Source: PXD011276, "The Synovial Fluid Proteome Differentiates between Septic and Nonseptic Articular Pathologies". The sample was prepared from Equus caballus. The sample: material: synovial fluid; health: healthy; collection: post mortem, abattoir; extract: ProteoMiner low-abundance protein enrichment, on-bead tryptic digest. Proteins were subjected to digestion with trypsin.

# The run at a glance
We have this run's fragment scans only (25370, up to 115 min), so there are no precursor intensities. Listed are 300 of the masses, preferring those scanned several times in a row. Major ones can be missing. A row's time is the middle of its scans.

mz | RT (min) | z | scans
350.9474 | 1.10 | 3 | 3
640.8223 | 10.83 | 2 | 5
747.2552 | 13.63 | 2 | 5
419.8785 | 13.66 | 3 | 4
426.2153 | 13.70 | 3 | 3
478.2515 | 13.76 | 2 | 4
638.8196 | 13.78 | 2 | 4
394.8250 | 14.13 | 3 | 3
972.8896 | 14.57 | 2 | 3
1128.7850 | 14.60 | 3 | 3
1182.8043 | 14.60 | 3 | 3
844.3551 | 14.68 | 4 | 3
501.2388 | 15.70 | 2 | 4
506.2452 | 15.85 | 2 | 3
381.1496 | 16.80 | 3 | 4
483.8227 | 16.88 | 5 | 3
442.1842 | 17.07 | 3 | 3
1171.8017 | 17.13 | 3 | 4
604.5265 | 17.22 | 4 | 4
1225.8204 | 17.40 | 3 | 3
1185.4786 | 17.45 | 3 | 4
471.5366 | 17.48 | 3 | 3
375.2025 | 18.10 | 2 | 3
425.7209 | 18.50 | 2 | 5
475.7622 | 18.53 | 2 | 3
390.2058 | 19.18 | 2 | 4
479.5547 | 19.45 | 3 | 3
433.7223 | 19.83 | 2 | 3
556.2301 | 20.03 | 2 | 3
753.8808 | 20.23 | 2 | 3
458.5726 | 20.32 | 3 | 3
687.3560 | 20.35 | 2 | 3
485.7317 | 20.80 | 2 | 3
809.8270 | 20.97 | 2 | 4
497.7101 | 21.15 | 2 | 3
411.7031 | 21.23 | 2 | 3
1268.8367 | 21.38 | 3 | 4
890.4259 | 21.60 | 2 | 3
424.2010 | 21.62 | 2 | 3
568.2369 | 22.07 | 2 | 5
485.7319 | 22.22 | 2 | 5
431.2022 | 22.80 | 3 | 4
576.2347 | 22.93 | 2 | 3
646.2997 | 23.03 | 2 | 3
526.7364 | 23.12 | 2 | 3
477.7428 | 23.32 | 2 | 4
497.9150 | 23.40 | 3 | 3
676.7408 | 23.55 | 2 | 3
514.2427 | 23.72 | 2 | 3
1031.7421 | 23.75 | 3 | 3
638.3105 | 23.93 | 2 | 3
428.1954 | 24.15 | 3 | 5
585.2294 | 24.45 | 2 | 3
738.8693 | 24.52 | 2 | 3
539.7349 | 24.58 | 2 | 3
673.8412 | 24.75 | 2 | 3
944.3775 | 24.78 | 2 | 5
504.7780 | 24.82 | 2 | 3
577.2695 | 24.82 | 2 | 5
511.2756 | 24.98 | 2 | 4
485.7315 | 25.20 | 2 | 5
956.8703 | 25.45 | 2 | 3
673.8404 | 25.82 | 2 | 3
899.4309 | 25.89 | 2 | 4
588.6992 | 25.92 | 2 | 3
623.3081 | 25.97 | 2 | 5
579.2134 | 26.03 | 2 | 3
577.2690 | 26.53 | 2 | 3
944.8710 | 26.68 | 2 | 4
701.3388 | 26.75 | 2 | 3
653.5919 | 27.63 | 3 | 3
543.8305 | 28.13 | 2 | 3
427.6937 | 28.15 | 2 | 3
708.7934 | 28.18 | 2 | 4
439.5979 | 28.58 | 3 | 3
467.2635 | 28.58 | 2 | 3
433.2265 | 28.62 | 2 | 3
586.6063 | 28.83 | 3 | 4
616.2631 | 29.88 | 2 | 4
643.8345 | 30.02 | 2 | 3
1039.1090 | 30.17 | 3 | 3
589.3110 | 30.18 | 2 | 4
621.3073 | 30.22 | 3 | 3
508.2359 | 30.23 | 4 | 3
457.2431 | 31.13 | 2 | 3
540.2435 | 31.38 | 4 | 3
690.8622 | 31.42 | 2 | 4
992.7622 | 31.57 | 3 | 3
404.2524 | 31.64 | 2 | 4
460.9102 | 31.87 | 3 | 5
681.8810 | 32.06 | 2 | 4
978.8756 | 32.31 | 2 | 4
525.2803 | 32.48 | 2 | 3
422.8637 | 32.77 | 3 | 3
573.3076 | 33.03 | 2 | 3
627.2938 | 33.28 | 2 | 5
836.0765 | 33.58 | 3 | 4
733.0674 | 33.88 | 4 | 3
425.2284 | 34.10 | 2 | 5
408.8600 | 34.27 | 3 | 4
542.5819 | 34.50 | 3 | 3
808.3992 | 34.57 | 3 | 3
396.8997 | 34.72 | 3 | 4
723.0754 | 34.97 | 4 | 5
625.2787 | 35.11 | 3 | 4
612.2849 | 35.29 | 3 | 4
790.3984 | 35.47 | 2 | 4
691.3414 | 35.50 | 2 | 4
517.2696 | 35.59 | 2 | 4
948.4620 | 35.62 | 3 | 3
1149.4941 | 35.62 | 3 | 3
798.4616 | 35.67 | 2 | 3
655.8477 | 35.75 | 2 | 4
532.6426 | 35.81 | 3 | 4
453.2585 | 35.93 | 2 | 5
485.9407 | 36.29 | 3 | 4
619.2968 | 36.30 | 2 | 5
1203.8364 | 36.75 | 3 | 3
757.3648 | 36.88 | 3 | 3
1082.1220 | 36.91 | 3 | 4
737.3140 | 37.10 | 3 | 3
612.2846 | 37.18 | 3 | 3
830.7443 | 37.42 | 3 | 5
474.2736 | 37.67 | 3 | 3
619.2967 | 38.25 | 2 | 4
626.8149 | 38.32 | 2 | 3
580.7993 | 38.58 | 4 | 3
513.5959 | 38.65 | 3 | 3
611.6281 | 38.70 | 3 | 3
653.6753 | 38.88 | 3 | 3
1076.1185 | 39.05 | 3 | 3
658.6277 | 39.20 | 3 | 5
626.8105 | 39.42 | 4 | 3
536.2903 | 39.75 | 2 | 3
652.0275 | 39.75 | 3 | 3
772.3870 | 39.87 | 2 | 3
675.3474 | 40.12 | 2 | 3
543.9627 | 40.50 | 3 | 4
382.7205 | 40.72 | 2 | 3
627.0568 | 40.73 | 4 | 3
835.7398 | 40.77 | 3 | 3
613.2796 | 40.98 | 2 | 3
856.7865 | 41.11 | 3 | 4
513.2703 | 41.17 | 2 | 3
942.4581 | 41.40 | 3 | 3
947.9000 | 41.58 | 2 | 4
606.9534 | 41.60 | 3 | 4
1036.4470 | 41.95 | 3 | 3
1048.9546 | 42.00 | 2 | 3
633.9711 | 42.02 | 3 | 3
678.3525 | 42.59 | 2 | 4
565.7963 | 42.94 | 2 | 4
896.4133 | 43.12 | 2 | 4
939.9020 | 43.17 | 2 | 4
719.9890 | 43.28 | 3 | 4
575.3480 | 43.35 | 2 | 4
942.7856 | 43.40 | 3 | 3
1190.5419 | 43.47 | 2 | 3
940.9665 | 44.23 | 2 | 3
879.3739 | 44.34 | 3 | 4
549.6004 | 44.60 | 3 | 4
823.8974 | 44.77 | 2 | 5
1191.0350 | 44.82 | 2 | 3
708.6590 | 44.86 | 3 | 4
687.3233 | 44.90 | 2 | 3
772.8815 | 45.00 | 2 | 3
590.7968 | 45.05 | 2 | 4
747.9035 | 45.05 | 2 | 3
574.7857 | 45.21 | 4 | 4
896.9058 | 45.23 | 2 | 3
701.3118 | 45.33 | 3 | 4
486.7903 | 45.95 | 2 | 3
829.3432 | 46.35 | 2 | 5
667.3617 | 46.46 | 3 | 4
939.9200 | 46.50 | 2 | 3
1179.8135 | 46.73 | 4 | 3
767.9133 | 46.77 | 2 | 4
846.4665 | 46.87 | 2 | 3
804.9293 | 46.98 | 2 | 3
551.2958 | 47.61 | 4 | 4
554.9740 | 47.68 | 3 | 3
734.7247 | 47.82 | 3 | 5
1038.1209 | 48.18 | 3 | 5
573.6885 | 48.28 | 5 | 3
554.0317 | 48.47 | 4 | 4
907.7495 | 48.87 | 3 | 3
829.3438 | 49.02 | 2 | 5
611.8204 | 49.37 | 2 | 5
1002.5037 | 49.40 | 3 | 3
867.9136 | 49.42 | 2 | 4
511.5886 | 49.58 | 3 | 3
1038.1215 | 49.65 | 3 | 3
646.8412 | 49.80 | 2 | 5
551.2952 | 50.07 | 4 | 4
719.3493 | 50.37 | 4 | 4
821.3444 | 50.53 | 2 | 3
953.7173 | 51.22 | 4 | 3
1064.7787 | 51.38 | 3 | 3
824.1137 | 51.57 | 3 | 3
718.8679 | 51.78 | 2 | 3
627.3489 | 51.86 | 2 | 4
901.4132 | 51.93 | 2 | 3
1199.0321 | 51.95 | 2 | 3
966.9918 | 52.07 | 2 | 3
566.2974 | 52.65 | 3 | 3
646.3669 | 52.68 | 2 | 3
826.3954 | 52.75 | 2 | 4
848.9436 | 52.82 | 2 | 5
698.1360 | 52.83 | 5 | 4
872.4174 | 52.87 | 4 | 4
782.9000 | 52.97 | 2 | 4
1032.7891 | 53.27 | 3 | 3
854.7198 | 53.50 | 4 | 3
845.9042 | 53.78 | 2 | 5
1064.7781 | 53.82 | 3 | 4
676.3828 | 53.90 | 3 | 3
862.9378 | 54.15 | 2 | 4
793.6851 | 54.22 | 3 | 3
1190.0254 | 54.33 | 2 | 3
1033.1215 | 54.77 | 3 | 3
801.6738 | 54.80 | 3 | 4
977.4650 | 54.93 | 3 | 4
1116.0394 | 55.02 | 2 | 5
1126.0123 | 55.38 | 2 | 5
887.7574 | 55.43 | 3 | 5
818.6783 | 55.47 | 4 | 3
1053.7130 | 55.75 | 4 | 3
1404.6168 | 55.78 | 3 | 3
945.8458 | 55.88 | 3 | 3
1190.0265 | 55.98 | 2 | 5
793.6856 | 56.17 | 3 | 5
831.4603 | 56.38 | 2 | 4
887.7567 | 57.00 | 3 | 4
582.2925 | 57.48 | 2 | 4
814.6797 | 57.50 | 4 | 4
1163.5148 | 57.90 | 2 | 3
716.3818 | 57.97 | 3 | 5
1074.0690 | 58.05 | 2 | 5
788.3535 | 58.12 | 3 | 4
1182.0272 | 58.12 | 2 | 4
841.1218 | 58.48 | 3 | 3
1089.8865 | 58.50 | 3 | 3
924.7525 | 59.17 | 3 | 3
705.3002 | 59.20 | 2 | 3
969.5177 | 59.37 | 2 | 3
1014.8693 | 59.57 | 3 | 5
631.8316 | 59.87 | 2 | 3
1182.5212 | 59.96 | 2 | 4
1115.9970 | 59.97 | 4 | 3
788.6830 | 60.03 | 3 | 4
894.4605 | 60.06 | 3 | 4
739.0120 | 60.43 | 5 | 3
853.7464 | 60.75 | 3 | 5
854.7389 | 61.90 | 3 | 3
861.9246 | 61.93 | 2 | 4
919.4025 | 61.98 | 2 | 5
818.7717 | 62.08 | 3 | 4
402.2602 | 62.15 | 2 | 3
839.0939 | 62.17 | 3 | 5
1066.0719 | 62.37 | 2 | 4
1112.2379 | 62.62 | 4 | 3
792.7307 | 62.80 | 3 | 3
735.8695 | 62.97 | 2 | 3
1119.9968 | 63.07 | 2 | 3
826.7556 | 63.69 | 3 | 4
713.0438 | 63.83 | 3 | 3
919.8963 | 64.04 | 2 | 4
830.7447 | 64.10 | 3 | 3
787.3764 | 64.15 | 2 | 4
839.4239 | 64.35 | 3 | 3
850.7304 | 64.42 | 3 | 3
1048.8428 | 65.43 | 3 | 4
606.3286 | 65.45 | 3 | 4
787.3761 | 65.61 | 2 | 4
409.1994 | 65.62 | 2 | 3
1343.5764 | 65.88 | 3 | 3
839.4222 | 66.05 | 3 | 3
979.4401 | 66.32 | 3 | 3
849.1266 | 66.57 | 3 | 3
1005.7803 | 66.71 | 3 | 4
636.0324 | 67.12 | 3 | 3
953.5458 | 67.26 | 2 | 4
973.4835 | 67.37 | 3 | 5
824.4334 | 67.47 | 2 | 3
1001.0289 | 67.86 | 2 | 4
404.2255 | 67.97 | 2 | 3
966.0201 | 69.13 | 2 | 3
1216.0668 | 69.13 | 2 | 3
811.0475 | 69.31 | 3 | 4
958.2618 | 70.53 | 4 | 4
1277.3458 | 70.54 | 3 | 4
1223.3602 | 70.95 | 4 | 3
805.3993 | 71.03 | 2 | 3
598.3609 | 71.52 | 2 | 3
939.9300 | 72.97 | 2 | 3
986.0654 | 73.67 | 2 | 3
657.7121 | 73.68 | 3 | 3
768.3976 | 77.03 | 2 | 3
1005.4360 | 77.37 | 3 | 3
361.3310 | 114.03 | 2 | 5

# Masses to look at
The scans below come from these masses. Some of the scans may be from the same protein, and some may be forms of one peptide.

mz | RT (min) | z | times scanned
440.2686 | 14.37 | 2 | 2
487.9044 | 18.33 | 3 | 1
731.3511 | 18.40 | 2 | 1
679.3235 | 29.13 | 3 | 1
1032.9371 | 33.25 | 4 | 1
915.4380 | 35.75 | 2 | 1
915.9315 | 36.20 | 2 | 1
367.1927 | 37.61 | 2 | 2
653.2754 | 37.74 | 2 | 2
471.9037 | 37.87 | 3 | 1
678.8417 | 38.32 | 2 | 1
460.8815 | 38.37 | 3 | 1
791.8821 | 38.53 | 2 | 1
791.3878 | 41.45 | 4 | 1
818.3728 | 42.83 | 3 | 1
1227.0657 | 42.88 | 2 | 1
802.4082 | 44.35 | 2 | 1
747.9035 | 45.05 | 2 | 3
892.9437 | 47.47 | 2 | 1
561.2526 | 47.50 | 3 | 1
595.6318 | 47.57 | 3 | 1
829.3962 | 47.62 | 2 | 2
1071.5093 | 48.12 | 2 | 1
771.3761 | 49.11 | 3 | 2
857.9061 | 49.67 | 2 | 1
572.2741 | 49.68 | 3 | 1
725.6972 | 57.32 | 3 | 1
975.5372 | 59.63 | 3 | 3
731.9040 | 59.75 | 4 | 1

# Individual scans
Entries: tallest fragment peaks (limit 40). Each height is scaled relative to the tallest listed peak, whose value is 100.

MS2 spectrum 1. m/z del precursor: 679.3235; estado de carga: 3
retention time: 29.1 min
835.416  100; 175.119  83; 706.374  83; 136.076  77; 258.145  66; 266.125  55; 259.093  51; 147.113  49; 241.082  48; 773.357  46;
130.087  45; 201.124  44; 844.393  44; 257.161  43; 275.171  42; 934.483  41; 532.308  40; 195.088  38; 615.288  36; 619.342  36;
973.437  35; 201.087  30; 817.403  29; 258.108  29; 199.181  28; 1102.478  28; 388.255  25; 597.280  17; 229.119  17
Marked peaks: y1 (147.113), y2 (275.171), y3 (388.255), y5 (532.308), y6 (619.342), y7 (706.374), y8 (835.416), y9 (934.483), b2 (195.088), b3 (266.125), b6 (615.288), b8 (773.357), b9 (844.393), b10 (973.437), b11 (1102.478), y1-NH3 (130.087), y2-H2O (257.161), y2-NH3 (258.145), y8-H2O (817.403), b6-H2O (597.280), internal-AE (201.087), internal-VT (201.124), internal-EV (229.119), internal-EE-H2O (241.082), internal-GAE (258.108), internal-EE (259.093), Imm-Y (136.076)
Proposed sequence: GHAYSVTGAEEVESSGSLQK
ID confidence: 99%
From: Calpain-2 catalytic subunit (CAPN2, F6PGW8)

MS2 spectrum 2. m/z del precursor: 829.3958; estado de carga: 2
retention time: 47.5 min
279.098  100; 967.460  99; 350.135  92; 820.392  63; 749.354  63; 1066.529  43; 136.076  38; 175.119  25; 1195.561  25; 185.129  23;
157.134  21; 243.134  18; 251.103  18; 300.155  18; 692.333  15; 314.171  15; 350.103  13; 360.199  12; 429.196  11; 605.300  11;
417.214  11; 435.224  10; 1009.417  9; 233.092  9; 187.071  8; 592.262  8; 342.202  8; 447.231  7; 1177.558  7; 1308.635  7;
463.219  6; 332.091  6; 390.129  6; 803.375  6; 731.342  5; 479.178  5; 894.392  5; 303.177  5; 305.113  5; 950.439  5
Marked peaks: y1 (175.119), y2 (303.177), y3 (360.199), y4 (447.231), y6 (605.300), y7 (692.333), y8 (749.354), y9 (820.392), y10 (967.460), y11 (1066.529), y12 (1195.561), b2 (279.098), b3 (350.135), b4 (463.219), b5 (592.262), y8-H2O (731.342), y10-NH3 (950.439), y12-H2O (1177.558), a2 (251.103), a4 (435.224), internal-AL-CO (157.134), internal-AL (185.129), internal-DA (187.071), internal-LE (243.134), internal-DAL (300.155), internal-ALE (314.171), internal-LEV (342.202), internal-DALE (429.196), Imm-Y (136.076)
Proposed sequence: YDALEVFAGSGTSGQR
ID confidence: 99%
From: Procollagen C-endopeptidase enhancer (PCOLCE, F6WZ69)

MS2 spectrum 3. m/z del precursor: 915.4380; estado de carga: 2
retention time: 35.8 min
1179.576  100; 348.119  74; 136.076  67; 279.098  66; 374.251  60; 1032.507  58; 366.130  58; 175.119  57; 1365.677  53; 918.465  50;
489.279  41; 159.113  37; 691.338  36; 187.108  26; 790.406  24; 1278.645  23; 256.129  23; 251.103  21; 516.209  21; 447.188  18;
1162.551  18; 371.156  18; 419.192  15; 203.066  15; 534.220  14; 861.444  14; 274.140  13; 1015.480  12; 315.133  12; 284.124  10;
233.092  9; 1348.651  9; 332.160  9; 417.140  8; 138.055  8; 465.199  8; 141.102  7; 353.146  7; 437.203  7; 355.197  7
Marked peaks: y1 (175.119), y3 (374.251), y4 (489.279), y6 (691.338), y7 (790.406), y8 (861.444), y9 (918.465), y10 (1032.507), y11 (1179.576), y12 (1278.645), y13 (1365.677), b2 (279.098), b3 (366.130), b4 (465.199), y10-NH3 (1015.480), y11-NH3 (1162.551), y13-NH3 (1348.651), b3-H2O (348.119), b4-H2O (447.188), b5-H2O (534.220), a2 (251.103), a4 (437.203), internal-SV-CO (159.113), internal-SV (187.108), internal-DS (203.066), internal-SVS-H2O (256.129), internal-SVS (274.140), Imm-Y (136.076)
Proposed sequence: YDSVSVFNGAVSDDAKR
ID confidence: 99%
From: Procollagen C-endopeptidase enhancer (PCOLCE, F6WZ69)

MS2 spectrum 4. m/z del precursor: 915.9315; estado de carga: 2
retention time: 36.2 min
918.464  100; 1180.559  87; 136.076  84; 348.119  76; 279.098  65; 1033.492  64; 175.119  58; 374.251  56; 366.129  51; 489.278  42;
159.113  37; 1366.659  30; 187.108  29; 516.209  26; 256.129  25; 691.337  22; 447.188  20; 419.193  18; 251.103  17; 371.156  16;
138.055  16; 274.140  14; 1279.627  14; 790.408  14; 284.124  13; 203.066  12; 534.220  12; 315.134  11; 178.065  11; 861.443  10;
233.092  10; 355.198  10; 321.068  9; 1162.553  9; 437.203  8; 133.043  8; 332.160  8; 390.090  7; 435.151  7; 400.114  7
Against scan 3, this peptide measures about 0.99 Da heavier. Shared peaks include scan 3's b3, y1, y3, y4, y6, y7, y8 and y9. Shifted by that mass: scan 3's y10 to 1033.492, y11 to 1180.559, y12 to 1279.627, y13 to 1366.659.
Marked peaks: y1 (175.119), y3 (374.251), y4 (489.278), y6 (691.337), y7 (790.408), y8 (861.443), y9 (918.464), y10 (1033.492), y11 (1180.559), y12 (1279.627), y13 (1366.659), b2 (279.098), b3 (366.129), y11-H2O (1162.553), b3-H2O (348.119), b4-H2O (447.188), b5-H2O (534.220), a2 (251.103), internal-SV-CO (159.113), internal-SV (187.108), internal-DS (203.066), internal-SVS-H2O (256.129), internal-SVS (274.140), internal-VFN(+0.98)G (419.193), Imm-Y (136.076)
Proposed sequence: YDSVSVFN(+0.98)GAVSDDAKR
ID confidence: 99%
From: Procollagen C-endopeptidase enhancer (PCOLCE, F6WZ69)

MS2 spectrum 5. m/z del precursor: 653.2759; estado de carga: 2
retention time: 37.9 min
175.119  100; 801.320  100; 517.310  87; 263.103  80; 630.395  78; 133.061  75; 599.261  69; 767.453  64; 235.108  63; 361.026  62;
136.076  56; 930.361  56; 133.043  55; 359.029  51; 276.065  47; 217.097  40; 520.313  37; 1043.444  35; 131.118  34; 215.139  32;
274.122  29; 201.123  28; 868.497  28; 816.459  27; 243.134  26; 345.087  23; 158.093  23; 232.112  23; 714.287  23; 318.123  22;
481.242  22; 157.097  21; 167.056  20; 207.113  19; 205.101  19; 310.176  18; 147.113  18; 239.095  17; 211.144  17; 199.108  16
Marked peaks: y1 (175.119), y4 (599.261), y5 (714.287), y6 (801.320), y7 (930.361), y8 (1043.444), b2 (263.103), y1-NH3 (158.093), y2-NH3 (318.123), a2 (235.108), Imm-C(cam) (133.043), Imm-Y (136.076)
Proposed sequence: FDLESDTYC(+57.02)R
ID confidence: 99%
From: Procollagen C-endopeptidase enhancer (PCOLCE, F6WZ69)

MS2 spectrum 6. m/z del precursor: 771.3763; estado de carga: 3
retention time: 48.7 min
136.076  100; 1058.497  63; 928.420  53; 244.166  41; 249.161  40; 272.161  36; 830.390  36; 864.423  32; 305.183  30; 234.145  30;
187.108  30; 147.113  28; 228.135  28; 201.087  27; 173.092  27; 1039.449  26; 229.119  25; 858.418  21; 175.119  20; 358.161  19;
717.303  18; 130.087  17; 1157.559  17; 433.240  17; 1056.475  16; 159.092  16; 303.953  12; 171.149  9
Marked peaks: y1 (147.113), y2 (234.145), y3 (305.183), y4 (433.240), y8 (928.420), y9 (1056.475), b2 (201.087), b7 (717.303), b8 (830.390), b10 (1058.497), b11 (1157.559), y1-NH3 (130.087), y8-CH4SO (864.423), y9-NH3 (1039.449), a2 (173.092), internal-VQ (228.135), internal-LD (229.119), internal-ASL (272.161), Imm-Y (136.076)
Proposed sequence: AEDKDASLLDVVQGYM(+15.99)QQASK
ID confidence: 99%
From: Apolipoprotein C-III (APOC3, P0DN28)

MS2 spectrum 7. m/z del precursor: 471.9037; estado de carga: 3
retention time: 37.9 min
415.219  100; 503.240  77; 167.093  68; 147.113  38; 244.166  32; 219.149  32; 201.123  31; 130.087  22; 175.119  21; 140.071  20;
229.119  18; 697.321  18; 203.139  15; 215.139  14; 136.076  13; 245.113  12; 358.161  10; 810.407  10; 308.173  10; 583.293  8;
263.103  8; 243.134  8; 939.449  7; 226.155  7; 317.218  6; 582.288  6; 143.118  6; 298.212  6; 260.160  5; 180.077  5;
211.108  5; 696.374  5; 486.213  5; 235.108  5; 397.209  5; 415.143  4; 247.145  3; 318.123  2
Marked peaks: y1 (175.119), y4 (503.240), y5 (697.321), y6 (810.407), y7 (939.449), b2 (247.145), y2-NH3 (318.123), y4-NH3 (486.213), a2 (219.149), internal-DLE (358.161)
Proposed sequence: VFDLELH(+57.02)PAC(+57.02)R
ID confidence: 90%
From: Procollagen C-endopeptidase enhancer (PCOLCE, F6WZ69)

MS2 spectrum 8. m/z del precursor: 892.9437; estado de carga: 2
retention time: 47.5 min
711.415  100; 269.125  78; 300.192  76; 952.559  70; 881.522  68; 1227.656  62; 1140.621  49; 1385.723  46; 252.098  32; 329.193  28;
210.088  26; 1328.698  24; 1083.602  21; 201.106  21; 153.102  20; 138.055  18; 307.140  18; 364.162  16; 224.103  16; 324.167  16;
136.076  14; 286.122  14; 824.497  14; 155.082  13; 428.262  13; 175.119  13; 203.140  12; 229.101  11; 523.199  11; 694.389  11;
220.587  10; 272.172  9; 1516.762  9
Marked peaks: y1 (175.119), y2 (272.172), y3 (329.193), y4 (428.262), y7 (711.415), y8 (824.497), y9 (881.522), y10 (952.559), y11 (1083.602), y12 (1140.621), y13 (1227.656), y14 (1328.698), y15 (1385.723), y16 (1516.762), b3 (269.125), y7-NH3 (694.389), b3-NH3 (252.098), internal-GP (155.082), internal-PM-CO (201.106), internal-PM (229.101), internal-GPM (286.122)
Proposed sequence: NGPMGTSGMAGLP(+15.99)GLVGPR
ID confidence: 99%
From: Adiponectin B (ADIB, A0A3B0ITF5)

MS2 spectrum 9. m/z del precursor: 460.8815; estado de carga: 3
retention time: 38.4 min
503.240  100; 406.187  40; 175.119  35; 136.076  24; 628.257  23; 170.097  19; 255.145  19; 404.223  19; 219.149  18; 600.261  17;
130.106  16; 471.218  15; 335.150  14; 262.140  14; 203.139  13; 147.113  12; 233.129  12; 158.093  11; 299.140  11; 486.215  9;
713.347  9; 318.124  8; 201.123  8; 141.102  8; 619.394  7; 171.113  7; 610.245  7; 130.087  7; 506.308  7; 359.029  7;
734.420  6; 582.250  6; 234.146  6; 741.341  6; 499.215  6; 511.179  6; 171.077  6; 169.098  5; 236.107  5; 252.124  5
Marked peaks: y1 (175.119), y2 (335.150), y3 (406.187), y4 (503.240), y4++ (252.124), b4 (499.215), b5 (628.257), b6 (741.341), y1-NH3 (158.093), y2-NH3 (318.124), y4-NH3 (486.215), b5-H2O (610.245), a2 (219.149), a4 (471.218), a5 (600.261), a6 (713.347), internal-PA-CO (141.102), internal-PA (169.098)
Proposed sequence: VFDLELHPAC(+57.02)R with an aluminium ion in place of three protons (+23.958 Da); the site is not settled
ID confidence: 90%
From: Procollagen C-endopeptidase enhancer (PCOLCE, F6WZ69)

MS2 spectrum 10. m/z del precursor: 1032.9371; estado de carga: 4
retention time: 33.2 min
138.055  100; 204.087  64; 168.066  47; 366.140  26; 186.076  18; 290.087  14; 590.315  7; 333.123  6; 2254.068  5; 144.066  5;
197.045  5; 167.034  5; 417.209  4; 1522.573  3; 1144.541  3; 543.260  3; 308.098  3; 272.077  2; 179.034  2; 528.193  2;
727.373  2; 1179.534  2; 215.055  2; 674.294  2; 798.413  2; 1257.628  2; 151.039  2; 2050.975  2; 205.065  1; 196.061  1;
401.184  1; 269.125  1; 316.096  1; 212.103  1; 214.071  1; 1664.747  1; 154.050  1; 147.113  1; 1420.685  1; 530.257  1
Marked peaks: y1 (147.113), y6 (590.315), y7 (727.373), y8 (798.413), y11 (1144.541), y12 (1257.628), y13 (1420.685), b5 (530.257), oxonium HexNAc fragment (138.055), oxonium HexNAc fragment (144.066), oxonium HexNAc-2H2O (168.066), oxonium HexNAc-H2O (186.076), oxonium HexNAc (204.087), oxonium HexHexNAc (366.140), oxonium Hex2HexNAc (528.193), Y0 (2050.975), Y1 (2254.068)
Proposed sequence: SSLNQTYIC(+57.02)SVAHPASSTK plus an N-glycan near 2077 Da; its composition is open, taking the precursor as the M+1 isotope peak
ID confidence: 90%
From: Immunoglobulin heavy constant mu (IGHM, H9GZQ9)

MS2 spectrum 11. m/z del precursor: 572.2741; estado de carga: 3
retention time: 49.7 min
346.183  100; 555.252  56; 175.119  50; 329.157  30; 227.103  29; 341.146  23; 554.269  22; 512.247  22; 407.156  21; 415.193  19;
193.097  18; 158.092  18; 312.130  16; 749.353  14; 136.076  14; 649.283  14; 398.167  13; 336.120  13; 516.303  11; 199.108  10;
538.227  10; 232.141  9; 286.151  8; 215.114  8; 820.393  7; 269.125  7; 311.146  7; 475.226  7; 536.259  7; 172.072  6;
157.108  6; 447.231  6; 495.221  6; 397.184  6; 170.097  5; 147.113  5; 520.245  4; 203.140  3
Compared with scan 2, this peptide measures about 57.02 Da heavier. The peaks in common include that scan's y1, y4, y8 and y9. Shifted by that mass: that scan's b2 to 336.120, b3 to 407.156, b4 to 520.245, b5 to 649.283.
Marked peaks: y1 (175.119), y4 (447.231), y8 (749.353), y9 (820.393), b2 (336.120), b3 (407.156), b4 (520.245), b5 (649.283), y1-H2O (157.108), y1-NH3 (158.092), y2-NH3 (286.151), y4-H2O++ (215.114), y10-H2O++ (475.226), a1 (193.097), Imm-Y (136.076)
Proposed sequence: (+57.02)-YDALEVFAGSGTSGQR
ID confidence: 70%
From: Procollagen C-endopeptidase enhancer (PCOLCE, F6WZ69), if the peptide is right

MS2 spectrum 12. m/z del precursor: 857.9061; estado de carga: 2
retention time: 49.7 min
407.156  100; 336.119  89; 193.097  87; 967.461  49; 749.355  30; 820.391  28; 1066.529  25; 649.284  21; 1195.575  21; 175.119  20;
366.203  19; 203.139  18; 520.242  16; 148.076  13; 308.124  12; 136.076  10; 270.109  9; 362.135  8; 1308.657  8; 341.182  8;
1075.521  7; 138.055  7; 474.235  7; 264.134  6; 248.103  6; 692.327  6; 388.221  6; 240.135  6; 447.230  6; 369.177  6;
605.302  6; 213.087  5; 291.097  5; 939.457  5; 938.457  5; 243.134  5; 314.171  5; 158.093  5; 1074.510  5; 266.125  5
Relative to scan 2, this peptide measures about 57.02 Da heavier. The peaks in common include that scan's y4, y6, y7, y8, y9, y10, y11 and y12. Moved by the same mass: scan 2's b2 to 336.119, b3 to 407.156, b4 to 520.242, b5 to 649.284.
Marked peaks: y1 (175.119), y4 (447.230), y6 (605.302), y7 (692.327), y8 (749.355), y9 (820.391), y10 (967.461), y11 (1066.529), y12 (1195.575), y13 (1308.657), b2 (336.119), b3 (407.156), b4 (520.242), b5 (649.284), y1-NH3 (158.093), a1 (193.097), a2 (308.124), internal-LE (243.134), internal-ALE (314.171), Imm-Y (136.076)
Proposed sequence: (+57.02)-YDALEVFAGSGTSGQR
ID confidence: 75%
From: Procollagen C-endopeptidase enhancer (PCOLCE, F6WZ69), if the peptide is right

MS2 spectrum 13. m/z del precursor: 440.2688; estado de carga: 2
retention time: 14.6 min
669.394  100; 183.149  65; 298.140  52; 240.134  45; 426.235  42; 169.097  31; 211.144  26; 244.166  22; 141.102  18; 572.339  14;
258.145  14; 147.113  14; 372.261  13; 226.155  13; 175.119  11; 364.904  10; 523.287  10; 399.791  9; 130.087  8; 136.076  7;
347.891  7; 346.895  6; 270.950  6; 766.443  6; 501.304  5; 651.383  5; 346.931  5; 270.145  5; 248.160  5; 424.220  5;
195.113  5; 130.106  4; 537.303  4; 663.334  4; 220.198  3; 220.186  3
Marked peaks: y1 (147.113), y2 (244.166), y3 (372.261), y4 (501.304), y5 (572.339), y6 (669.394), y7 (766.443), b2 (211.144), y1-NH3 (130.087), y2-H2O (226.155), y6-H2O (651.383), a2 (183.149), internal-PA-CO (141.102), internal-PA (169.097), internal-PP (195.113), internal-EK-H2O (240.134), internal-EK (258.145), internal-PAE (298.140), internal-PAEK (426.235), internal-PPAEK (523.287)
Proposed sequence: LPPAEKPK
ID confidence: 99%
From: Procollagen C-endopeptidase enhancer (PCOLCE, F6WZ69)

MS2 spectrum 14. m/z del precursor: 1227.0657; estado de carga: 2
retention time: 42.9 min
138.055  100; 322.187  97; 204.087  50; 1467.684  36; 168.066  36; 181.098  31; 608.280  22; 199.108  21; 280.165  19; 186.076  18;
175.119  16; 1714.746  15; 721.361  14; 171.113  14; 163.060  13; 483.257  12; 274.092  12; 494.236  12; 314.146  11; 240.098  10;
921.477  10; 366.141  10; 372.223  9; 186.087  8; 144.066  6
Marked peaks: y1 (175.119), y2 (322.187), y4 (494.236), y5 (608.280), y6 (721.361), y8 (921.477), y13 (1467.684), y15 (1714.746), b2 (199.108), b5 (483.257), b2-H2O (181.098), b3-H2O (280.165), a2 (171.113), internal-GQ (186.087), internal-GQQ (314.146)
Proposed sequence: PTVGQQQSC(+57.02)PTC(+57.02)STSLLNGDFR
ID confidence: 90%
From: Inter-alpha-trypsin inhibitor heavy chain H1 (ITIH1, A0A9L0S1S1)

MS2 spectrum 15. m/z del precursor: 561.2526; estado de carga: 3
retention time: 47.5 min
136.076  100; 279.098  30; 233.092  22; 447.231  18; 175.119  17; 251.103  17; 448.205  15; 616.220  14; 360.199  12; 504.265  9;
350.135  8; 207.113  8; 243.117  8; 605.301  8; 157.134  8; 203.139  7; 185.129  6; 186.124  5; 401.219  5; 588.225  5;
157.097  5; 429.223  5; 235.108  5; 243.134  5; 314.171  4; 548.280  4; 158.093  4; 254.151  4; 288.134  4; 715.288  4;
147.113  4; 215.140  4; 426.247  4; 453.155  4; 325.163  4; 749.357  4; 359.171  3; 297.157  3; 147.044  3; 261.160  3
Relative to scan 2, the neutral mass is about 23.96 Da heavier. The peaks in common include that scan's b2, b3, y1, y3, y4, y6 and y8. Moved by the same mass: scan 2's b5 to 616.220.
Marked peaks: y1 (175.119), y3 (360.199), y4 (447.231), y5 (548.280), y6 (605.301), y8 (749.357), b2 (279.098), b3 (350.135), b5 (616.220), b6 (715.288), y1-NH3 (158.093), y4-H2O (429.223), a2 (251.103), a5 (588.225), internal-AL-CO (157.134), internal-AL (185.129), internal-DALE(+23.96) (453.155), Imm-Y (136.076)
Proposed sequence: YDALEVFAGSGTSGQR, carrying an aluminium ion in place of three protons (+23.958 Da) at an undetermined site
ID confidence: 90%
From: Procollagen C-endopeptidase enhancer (PCOLCE, F6WZ69)

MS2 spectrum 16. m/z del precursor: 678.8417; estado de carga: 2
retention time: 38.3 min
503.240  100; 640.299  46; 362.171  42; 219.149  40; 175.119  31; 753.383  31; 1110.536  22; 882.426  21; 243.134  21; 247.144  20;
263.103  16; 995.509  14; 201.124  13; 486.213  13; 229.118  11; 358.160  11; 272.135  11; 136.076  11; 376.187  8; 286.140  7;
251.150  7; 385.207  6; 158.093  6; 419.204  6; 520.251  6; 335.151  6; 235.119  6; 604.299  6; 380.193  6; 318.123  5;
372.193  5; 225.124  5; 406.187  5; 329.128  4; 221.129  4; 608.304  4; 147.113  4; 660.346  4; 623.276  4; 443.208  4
Compared with scan 7, the neutral mass is about 57.02 Da lighter. The peaks in common include scan 7's b2, y1 and y4. Moved by the same mass: that scan's y5 to 640.299, y6 to 753.383, y7 to 882.426.
Marked peaks: y1 (175.119), y2 (335.151), y3 (406.187), y4 (503.240), y5 (640.299), y6 (753.383), y7 (882.426), y8 (995.509), y9 (1110.536), b2 (247.144), b3 (362.171), b5 (604.299), y1-NH3 (158.093), y2-NH3 (318.123), y4-NH3 (486.213), y5-NH3 (623.276), a2 (219.149), internal-DL-CO (201.124), internal-LE-H2O (225.124), internal-DL (229.118), internal-HP (235.119), internal-LE (243.134), internal-LH (251.150), internal-FD (263.103), internal-PAC(+57.02) (329.128), internal-DLE (358.160), internal-FDL (376.187), internal-ELH (380.193)
Proposed sequence: VFDLELHPAC(+57.02)R
ID confidence: 99%
From: Procollagen C-endopeptidase enhancer (PCOLCE, F6WZ69)

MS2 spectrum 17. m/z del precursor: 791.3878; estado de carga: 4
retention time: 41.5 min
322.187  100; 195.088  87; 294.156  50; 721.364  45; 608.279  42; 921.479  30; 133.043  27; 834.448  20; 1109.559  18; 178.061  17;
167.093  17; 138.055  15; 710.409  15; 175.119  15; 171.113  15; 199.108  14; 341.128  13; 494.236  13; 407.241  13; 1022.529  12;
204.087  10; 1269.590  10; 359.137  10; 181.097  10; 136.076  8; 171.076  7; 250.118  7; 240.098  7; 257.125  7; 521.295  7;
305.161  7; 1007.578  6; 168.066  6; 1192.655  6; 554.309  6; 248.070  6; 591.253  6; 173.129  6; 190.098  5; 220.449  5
Against scan 14, this peptide measures about 709.41 Da heavier. Recurring here: scan 14's y1, y2, y4, y5, y6 and y8. Shifted by that mass: scan 14's b5 to 1192.655 (b11 here).
Marked peaks: y1 (175.119), y2 (322.187), y4 (494.236), y5 (608.279), y6 (721.364), y7 (834.448), y8 (921.479), y9 (1022.529), y10 (1109.559), y11 (1269.590), b2 (195.088), b3 (294.156), b4 (407.241), b5 (554.309), b6 (710.409), b9 (1007.578), b11 (1192.655), y2-NH3 (305.161), y5-NH3 (591.253), a2 (167.093), internal-PT-CO (171.113), internal-PT-H2O (181.097), internal-PT (199.108), internal-SC(+57.02) (248.070), internal-QQ (257.125), internal-C(+57.02)PT-H2O (341.128), internal-C(+57.02)PT (359.137), Imm-C(cam) (133.043)
Proposed sequence: GHVLFRPTVGQQQSC(+57.02)PTC(+57.02)STSLLNGDFR
ID confidence: 99%
From: Inter-alpha-trypsin inhibitor heavy chain H1 (ITIH1, A0A9L0S1S1)

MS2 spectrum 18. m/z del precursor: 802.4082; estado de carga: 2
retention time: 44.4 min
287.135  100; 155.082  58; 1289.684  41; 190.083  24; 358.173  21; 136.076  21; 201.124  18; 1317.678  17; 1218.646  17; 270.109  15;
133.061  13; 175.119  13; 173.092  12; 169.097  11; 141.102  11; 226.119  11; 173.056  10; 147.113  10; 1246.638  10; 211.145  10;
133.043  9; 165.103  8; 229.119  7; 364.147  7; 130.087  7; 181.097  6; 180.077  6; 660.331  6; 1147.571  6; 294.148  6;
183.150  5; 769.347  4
Marked peaks: y1 (133.061), y2 (190.083), y3 (287.135), y4 (358.173), b6 (769.347), b10 (1147.571), b11 (1246.638), b12 (1317.678), y2-NH3 (173.056), y3-NH3 (270.109), a11 (1218.646), a12 (1289.684), internal-PA-CO (141.102), internal-PG (155.082), internal-PA (169.097), internal-PL-CO (183.150), internal-PL (211.145), internal-APG (226.119), Imm-C(cam) (133.043)
Proposed sequence: FC(+57.02)GTFRPAPLVAPGN
ID confidence: 90%
From: Procollagen C-endopeptidase enhancer (PCOLCE, F6WZ69)

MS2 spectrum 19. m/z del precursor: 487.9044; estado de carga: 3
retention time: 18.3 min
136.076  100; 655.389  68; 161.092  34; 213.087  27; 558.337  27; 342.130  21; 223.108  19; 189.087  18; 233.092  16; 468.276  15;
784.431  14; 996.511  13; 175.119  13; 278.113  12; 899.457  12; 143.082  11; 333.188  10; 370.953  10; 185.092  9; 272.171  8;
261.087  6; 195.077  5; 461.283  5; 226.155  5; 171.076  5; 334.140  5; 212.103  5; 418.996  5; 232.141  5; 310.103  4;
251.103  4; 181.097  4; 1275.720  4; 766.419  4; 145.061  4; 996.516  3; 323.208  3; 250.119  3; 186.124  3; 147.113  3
Marked peaks: y1 (175.119), y2 (232.141), y3 (333.188), y4 (461.283), y5 (558.337), y6 (655.389), y7 (784.431), y8 (899.457), y9 (996.511), b2 (189.087), y7-H2O (766.419), b2-H2O (171.076), b3-H2O (334.140), a2 (161.092), internal-PD-CO (185.092), internal-NP (212.103), internal-PD (213.087), internal-SY-CO (223.108), internal-PK (226.155), internal-SY-H2O (233.092), internal-YN-CO (250.119), internal-SY (251.103), internal-YN (278.113), internal-PPK (323.208), internal-PDE (342.130), Imm-Y (136.076)
Proposed sequence: TSYNPDEPPKTGR
ID confidence: 99%
From: Fibrinogen gamma chain (FGG, F6W2Y1)

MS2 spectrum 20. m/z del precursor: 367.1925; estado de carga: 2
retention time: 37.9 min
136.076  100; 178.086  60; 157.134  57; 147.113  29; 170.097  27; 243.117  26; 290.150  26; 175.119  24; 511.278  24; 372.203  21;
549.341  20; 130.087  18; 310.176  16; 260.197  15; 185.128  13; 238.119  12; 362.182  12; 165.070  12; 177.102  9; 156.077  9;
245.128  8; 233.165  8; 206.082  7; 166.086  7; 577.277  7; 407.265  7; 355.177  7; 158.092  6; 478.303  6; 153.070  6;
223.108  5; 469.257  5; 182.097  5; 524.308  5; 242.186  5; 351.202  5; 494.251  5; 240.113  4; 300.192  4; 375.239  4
Marked peaks: none
Proposed sequence: unidentified

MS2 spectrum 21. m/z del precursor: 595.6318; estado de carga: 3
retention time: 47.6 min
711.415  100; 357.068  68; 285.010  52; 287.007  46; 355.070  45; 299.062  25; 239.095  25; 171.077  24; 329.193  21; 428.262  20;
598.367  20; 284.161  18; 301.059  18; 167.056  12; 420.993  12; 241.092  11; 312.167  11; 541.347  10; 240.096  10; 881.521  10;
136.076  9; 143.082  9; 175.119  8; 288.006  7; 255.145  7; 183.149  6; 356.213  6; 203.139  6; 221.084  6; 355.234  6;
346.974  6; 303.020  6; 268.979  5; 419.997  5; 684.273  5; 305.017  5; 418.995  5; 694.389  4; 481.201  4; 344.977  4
The same neutral mass as scan 8, in a different charge state and at about the same time. The peaks in common include that scan's y1, y3, y4, y7 and y9.
Marked peaks: y1 (175.119), y3 (329.193), y4 (428.262), y5 (541.347), y6 (598.367), y7 (711.415), y7++ (356.213), y9 (881.521), y2-NH3 (255.145), y3-NH3 (312.167), y7-NH3 (694.389), b8-H2O (684.273), internal-GLP(+15.99) (284.161)
Proposed sequence: NGPMGTSGMAGLP(+15.99)GLVGPR
ID confidence: 90%
From: Adiponectin B (ADIB, A0A3B0ITF5)

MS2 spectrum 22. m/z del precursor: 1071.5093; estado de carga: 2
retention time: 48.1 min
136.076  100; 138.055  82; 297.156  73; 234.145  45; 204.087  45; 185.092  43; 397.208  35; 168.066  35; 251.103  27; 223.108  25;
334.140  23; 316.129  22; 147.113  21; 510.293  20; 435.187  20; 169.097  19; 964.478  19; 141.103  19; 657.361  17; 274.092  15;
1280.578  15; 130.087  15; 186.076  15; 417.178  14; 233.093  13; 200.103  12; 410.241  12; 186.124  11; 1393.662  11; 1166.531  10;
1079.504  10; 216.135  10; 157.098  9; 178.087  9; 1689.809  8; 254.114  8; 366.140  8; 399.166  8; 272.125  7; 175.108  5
Marked peaks: y1 (147.113), y2 (234.145), y3 (397.208), y4 (510.293), y5 (657.361), y8 (964.478), y9 (1079.504), y10 (1166.531), y11 (1280.578), y12 (1393.662), y15 (1689.809), b2 (251.103), y1-NH3 (130.087), y2-H2O (216.135), b2-H2O (233.093), b3-H2O (334.140), b4-H2O (435.187), a2 (223.108), internal-PA-CO (141.103), internal-PA (169.097), internal-AQ (200.103), internal-PAQ (297.156), internal-PAQL (410.241), Imm-Y (136.076)
Proposed sequence: YSTTPAQLNSDGSYFLYSK
ID confidence: 99%
From: Immunoglobulin heavy constant mu (IGHM, H9GZQ9)

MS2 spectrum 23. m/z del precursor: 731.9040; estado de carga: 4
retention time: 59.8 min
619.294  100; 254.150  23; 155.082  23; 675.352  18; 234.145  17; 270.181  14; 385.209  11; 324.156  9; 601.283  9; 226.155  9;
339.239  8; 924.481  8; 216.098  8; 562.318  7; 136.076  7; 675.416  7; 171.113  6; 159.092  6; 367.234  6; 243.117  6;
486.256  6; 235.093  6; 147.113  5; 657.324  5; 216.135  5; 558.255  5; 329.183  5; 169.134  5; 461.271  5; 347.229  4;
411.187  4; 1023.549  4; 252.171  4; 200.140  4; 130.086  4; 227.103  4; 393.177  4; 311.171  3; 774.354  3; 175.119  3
Marked peaks: y1 (147.113), y2 (234.145), y3 (347.229), y4 (461.271), y5 (562.318), b2 (155.082), b3 (254.150), b4 (367.234), b9 (924.481), b10 (1023.549), y1-NH3 (130.086), y2-H2O (216.135), a3 (226.155), a4 (339.239), internal-LTN-H2O (311.171), internal-PPE (324.156), internal-LTN (329.183), internal-PPES (411.187), internal-PPESF (558.255), internal-PPESFV (657.324), Imm-Y (136.076)
Proposed sequence: GPVLPPESFVVLYRPNQDQILTNISK
ID confidence: 90%
From: Procollagen C-endopeptidase enhancer (PCOLCE, F6WZ69)

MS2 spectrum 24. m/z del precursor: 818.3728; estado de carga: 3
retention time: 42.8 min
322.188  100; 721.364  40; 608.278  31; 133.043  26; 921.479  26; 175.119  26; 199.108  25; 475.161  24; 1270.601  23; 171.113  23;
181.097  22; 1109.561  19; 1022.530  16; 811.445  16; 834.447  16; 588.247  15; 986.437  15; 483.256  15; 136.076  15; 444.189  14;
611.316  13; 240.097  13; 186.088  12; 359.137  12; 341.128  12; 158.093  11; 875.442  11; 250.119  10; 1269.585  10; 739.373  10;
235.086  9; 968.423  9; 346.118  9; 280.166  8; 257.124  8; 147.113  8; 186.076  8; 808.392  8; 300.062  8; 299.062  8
The same neutral mass as scan 14, at another charge and at about the same time. Shared peaks include that scan's b2, b5, y1, y2, y5, y6 and y8.
Marked peaks: y1 (175.119), y2 (322.188), y5 (608.278), y6 (721.364), y7 (834.447), y8 (921.479), y9 (1022.530), y10 (1109.561), y11 (1269.585), b2 (199.108), b5 (483.256), b6 (611.316), b7 (739.373), b9 (986.437), y1-NH3 (158.093), b2-H2O (181.097), b3-H2O (280.166), b8-H2O (808.392), b9-H2O (968.423), a2 (171.113), internal-GQ (186.088), internal-QQ (257.124), internal-C(+57.02)PT-H2O (341.128), internal-C(+57.02)PT (359.137), Imm-C(cam) (133.043)
Proposed sequence: PTVGQQQSC(+57.02)PTC(+57.02)STSLLNGDFR
ID confidence: 90%
From: Inter-alpha-trypsin inhibitor heavy chain H1 (ITIH1, A0A9L0S1S1)

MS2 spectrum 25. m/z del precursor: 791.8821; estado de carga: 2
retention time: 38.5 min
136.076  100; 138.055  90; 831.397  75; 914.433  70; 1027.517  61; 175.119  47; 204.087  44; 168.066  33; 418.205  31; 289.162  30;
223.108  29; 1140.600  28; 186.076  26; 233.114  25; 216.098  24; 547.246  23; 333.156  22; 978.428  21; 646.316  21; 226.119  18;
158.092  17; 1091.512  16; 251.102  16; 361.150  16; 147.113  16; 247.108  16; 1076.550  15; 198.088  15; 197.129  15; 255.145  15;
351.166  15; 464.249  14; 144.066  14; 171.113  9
Marked peaks: y1 (175.119), y2 (289.162), y3 (418.205), y4 (547.246), y5 (646.316), y7 (831.397), y8 (978.428), y9 (1091.512), b3 (216.098), y1-NH3 (158.092), y8-CH4SO (914.433), y9-CH4SO (1027.517), y10-CH4SO (1140.600), b3-H2O (198.088), b4-H2O (361.150), internal-SY-CO (223.108), internal-SY (251.102), Imm-Y (136.076)
Proposed sequence: GASYLLM(+15.99)GQVEENR
ID confidence: 99%
From: Procollagen C-endopeptidase enhancer (PCOLCE, F6WZ69)

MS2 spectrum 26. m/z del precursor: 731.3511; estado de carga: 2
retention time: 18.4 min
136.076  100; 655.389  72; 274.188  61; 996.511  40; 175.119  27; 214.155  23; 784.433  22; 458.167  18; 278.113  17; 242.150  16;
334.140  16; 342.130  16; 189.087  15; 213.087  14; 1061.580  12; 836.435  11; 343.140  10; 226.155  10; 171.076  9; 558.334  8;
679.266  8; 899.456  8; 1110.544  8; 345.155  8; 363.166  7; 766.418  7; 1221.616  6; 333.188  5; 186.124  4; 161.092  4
The same neutral mass as scan 19, at another charge and at about the same time. Shared peaks include that scan's b2, y1, y3, y5, y6, y7, y8 and y9.
Marked peaks: y1 (175.119), y3 (333.188), y5 (558.334), y6 (655.389), y7 (784.433), y8 (899.456), y9 (996.511), y10 (1110.544), b2 (189.087), y7-H2O (766.418), b2-H2O (171.076), b3-H2O (334.140), a2 (161.092), internal-PD (213.087), internal-PK (226.155), internal-YN (278.113), internal-PDE (342.130), Imm-Y (136.076)
Proposed sequence: TSYNPDEPPKTGR
ID confidence: 99%
From: Fibrinogen gamma chain (FGG, F6W2Y1)

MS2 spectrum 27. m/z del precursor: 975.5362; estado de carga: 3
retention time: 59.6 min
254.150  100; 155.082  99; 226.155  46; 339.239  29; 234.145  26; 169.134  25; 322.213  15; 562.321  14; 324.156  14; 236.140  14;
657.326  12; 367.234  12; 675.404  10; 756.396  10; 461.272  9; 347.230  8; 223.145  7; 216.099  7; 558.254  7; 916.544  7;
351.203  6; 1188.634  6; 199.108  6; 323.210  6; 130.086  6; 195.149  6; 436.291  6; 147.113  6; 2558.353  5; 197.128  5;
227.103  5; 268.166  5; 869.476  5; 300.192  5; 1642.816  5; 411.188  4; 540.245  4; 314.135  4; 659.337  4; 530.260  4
Same neutral mass as scan 23, in a different charge state and at about the same time. Shared peaks include that scan's b2, b3, b4, y1, y2, y3, y4 and y5.
Marked peaks: y1 (147.113), y2 (234.145), y3 (347.230), y4 (461.272), y5 (562.321), y6 (675.404), y8 (916.544), y22 (2558.353), b2 (155.082), b3 (254.150), b4 (367.234), y1-NH3 (130.086), b3-H2O (236.140), a3 (226.155), a4 (339.239), internal-PV-CO (169.134), internal-PV (197.128), internal-PE-CO (199.108), internal-TN (216.099), internal-PE (227.103), internal-PES (314.135), internal-PPE (324.156), internal-PPES (411.188), internal-PPESF (558.254), internal-PPESFV (657.326), internal-PESFVV (659.337)
Proposed sequence: GPVLPPESFVVLYRPNQDQILTNISK
ID confidence: 90%
From: Procollagen C-endopeptidase enhancer (PCOLCE, F6WZ69)

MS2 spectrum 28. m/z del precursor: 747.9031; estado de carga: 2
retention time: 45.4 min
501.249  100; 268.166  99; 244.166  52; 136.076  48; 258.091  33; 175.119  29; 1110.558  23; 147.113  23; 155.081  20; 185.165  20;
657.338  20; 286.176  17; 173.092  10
Marked peaks: y1 (147.113), y2 (244.166), y4 (501.249), y6 (657.338), y11 (1110.558), b2 (173.092), b3 (286.176), b2-H2O (155.081), b3-H2O (268.166), internal-PC(+57.02) (258.091)
Proposed sequence: ATLVGPDALGVPC(+57.02)PK
ID confidence: 99%
From: Procollagen C-endopeptidase enhancer (PCOLCE, F6WZ69)

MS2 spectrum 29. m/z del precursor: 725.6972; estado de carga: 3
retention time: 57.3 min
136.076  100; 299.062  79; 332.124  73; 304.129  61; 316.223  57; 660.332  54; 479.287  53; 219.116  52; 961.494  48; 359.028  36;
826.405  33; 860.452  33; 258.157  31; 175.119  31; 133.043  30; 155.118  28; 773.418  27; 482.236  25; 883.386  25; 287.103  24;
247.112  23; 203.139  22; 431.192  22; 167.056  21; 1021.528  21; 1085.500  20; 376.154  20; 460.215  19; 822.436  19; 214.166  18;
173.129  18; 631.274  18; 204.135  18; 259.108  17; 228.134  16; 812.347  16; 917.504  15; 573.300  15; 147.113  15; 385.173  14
Marked peaks: none
Proposed sequence: unknown

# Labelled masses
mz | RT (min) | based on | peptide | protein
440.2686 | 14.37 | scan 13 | LPPAEKPK | PCOLCE
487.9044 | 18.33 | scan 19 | TSYNPDEPPKTGR | FGG
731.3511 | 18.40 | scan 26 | TSYNPDEPPKTGR | FGG
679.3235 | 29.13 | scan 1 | GHAYSVTGAEEVESSGSLQK | CAPN2
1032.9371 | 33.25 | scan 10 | SSLNQTYIC(+57.02)SVAHPASSTK with an N-glycan of about 2077 Da, composition not settled, taking the precursor as the M+1 isotope peak | IGHM
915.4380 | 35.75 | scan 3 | YDSVSVFNGAVSDDAKR | PCOLCE
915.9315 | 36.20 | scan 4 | YDSVSVFN(+0.98)GAVSDDAKR | PCOLCE
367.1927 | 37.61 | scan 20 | unknown | -
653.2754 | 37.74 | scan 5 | FDLESDTYC(+57.02)R | PCOLCE
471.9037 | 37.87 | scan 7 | VFDLELH(+57.02)PAC(+57.02)R | PCOLCE
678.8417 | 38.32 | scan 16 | VFDLELHPAC(+57.02)R | PCOLCE
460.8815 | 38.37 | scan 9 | VFDLELHPAC(+57.02)R, carrying an aluminium ion in place of three protons (+23.958 Da) at an undetermined site | PCOLCE
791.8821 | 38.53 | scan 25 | GASYLLM(+15.99)GQVEENR | PCOLCE
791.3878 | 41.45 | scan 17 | GHVLFRPTVGQQQSC(+57.02)PTC(+57.02)STSLLNGDFR | ITIH1
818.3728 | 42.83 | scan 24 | PTVGQQQSC(+57.02)PTC(+57.02)STSLLNGDFR | ITIH1
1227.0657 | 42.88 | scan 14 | PTVGQQQSC(+57.02)PTC(+57.02)STSLLNGDFR | ITIH1
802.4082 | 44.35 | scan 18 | FC(+57.02)GTFRPAPLVAPGN | PCOLCE
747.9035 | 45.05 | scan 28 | ATLVGPDALGVPC(+57.02)PK | PCOLCE
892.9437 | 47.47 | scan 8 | NGPMGTSGMAGLP(+15.99)GLVGPR | ADIB
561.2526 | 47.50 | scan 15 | YDALEVFAGSGTSGQR with an aluminium ion in place of three protons (+23.958 Da); the site is not settled | PCOLCE
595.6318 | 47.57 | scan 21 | NGPMGTSGMAGLP(+15.99)GLVGPR | ADIB
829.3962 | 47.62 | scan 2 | YDALEVFAGSGTSGQR | PCOLCE
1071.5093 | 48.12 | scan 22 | YSTTPAQLNSDGSYFLYSK | IGHM
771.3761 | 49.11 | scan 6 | AEDKDASLLDVVQGYM(+15.99)QQASK | APOC3
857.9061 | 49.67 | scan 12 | (+57.02)-YDALEVFAGSGTSGQR (uncertain) | PCOLCE, if the peptide is right
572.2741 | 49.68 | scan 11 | (+57.02)-YDALEVFAGSGTSGQR (uncertain) | PCOLCE, if the peptide is right
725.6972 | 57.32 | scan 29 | unknown | -
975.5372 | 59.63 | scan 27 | GPVLPPESFVVLYRPNQDQILTNISK | PCOLCE
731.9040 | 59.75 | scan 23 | GPVLPPESFVVLYRPNQDQILTNISK | PCOLCE

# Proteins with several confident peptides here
- Scans 2, 3, 4, 5, 7, 9, 13, 15, 16, 18, 23, 25, 27 and 28: 9 peptides of Procollagen C-endopeptidase enhancer (PCOLCE, F6WZ69). These scans cover residues 117-143, 147-161, 241-267, 349-356, 363-377 and 452-491 of its 495 residues. Scans 11 and 12 may belong here too.
- Scans 10 and 22: 2 peptides of Immunoglobulin heavy constant mu (IGHM, H9GZQ9). These scans cover residues 203-221 and 400-418 of its 525 residues.
- Scans 14, 17 and 24: 2 peptides of Inter-alpha-trypsin inhibitor heavy chain H1 (ITIH1, A0A9L0S1S1). These scans cover residues 229-256 of its 908 residues.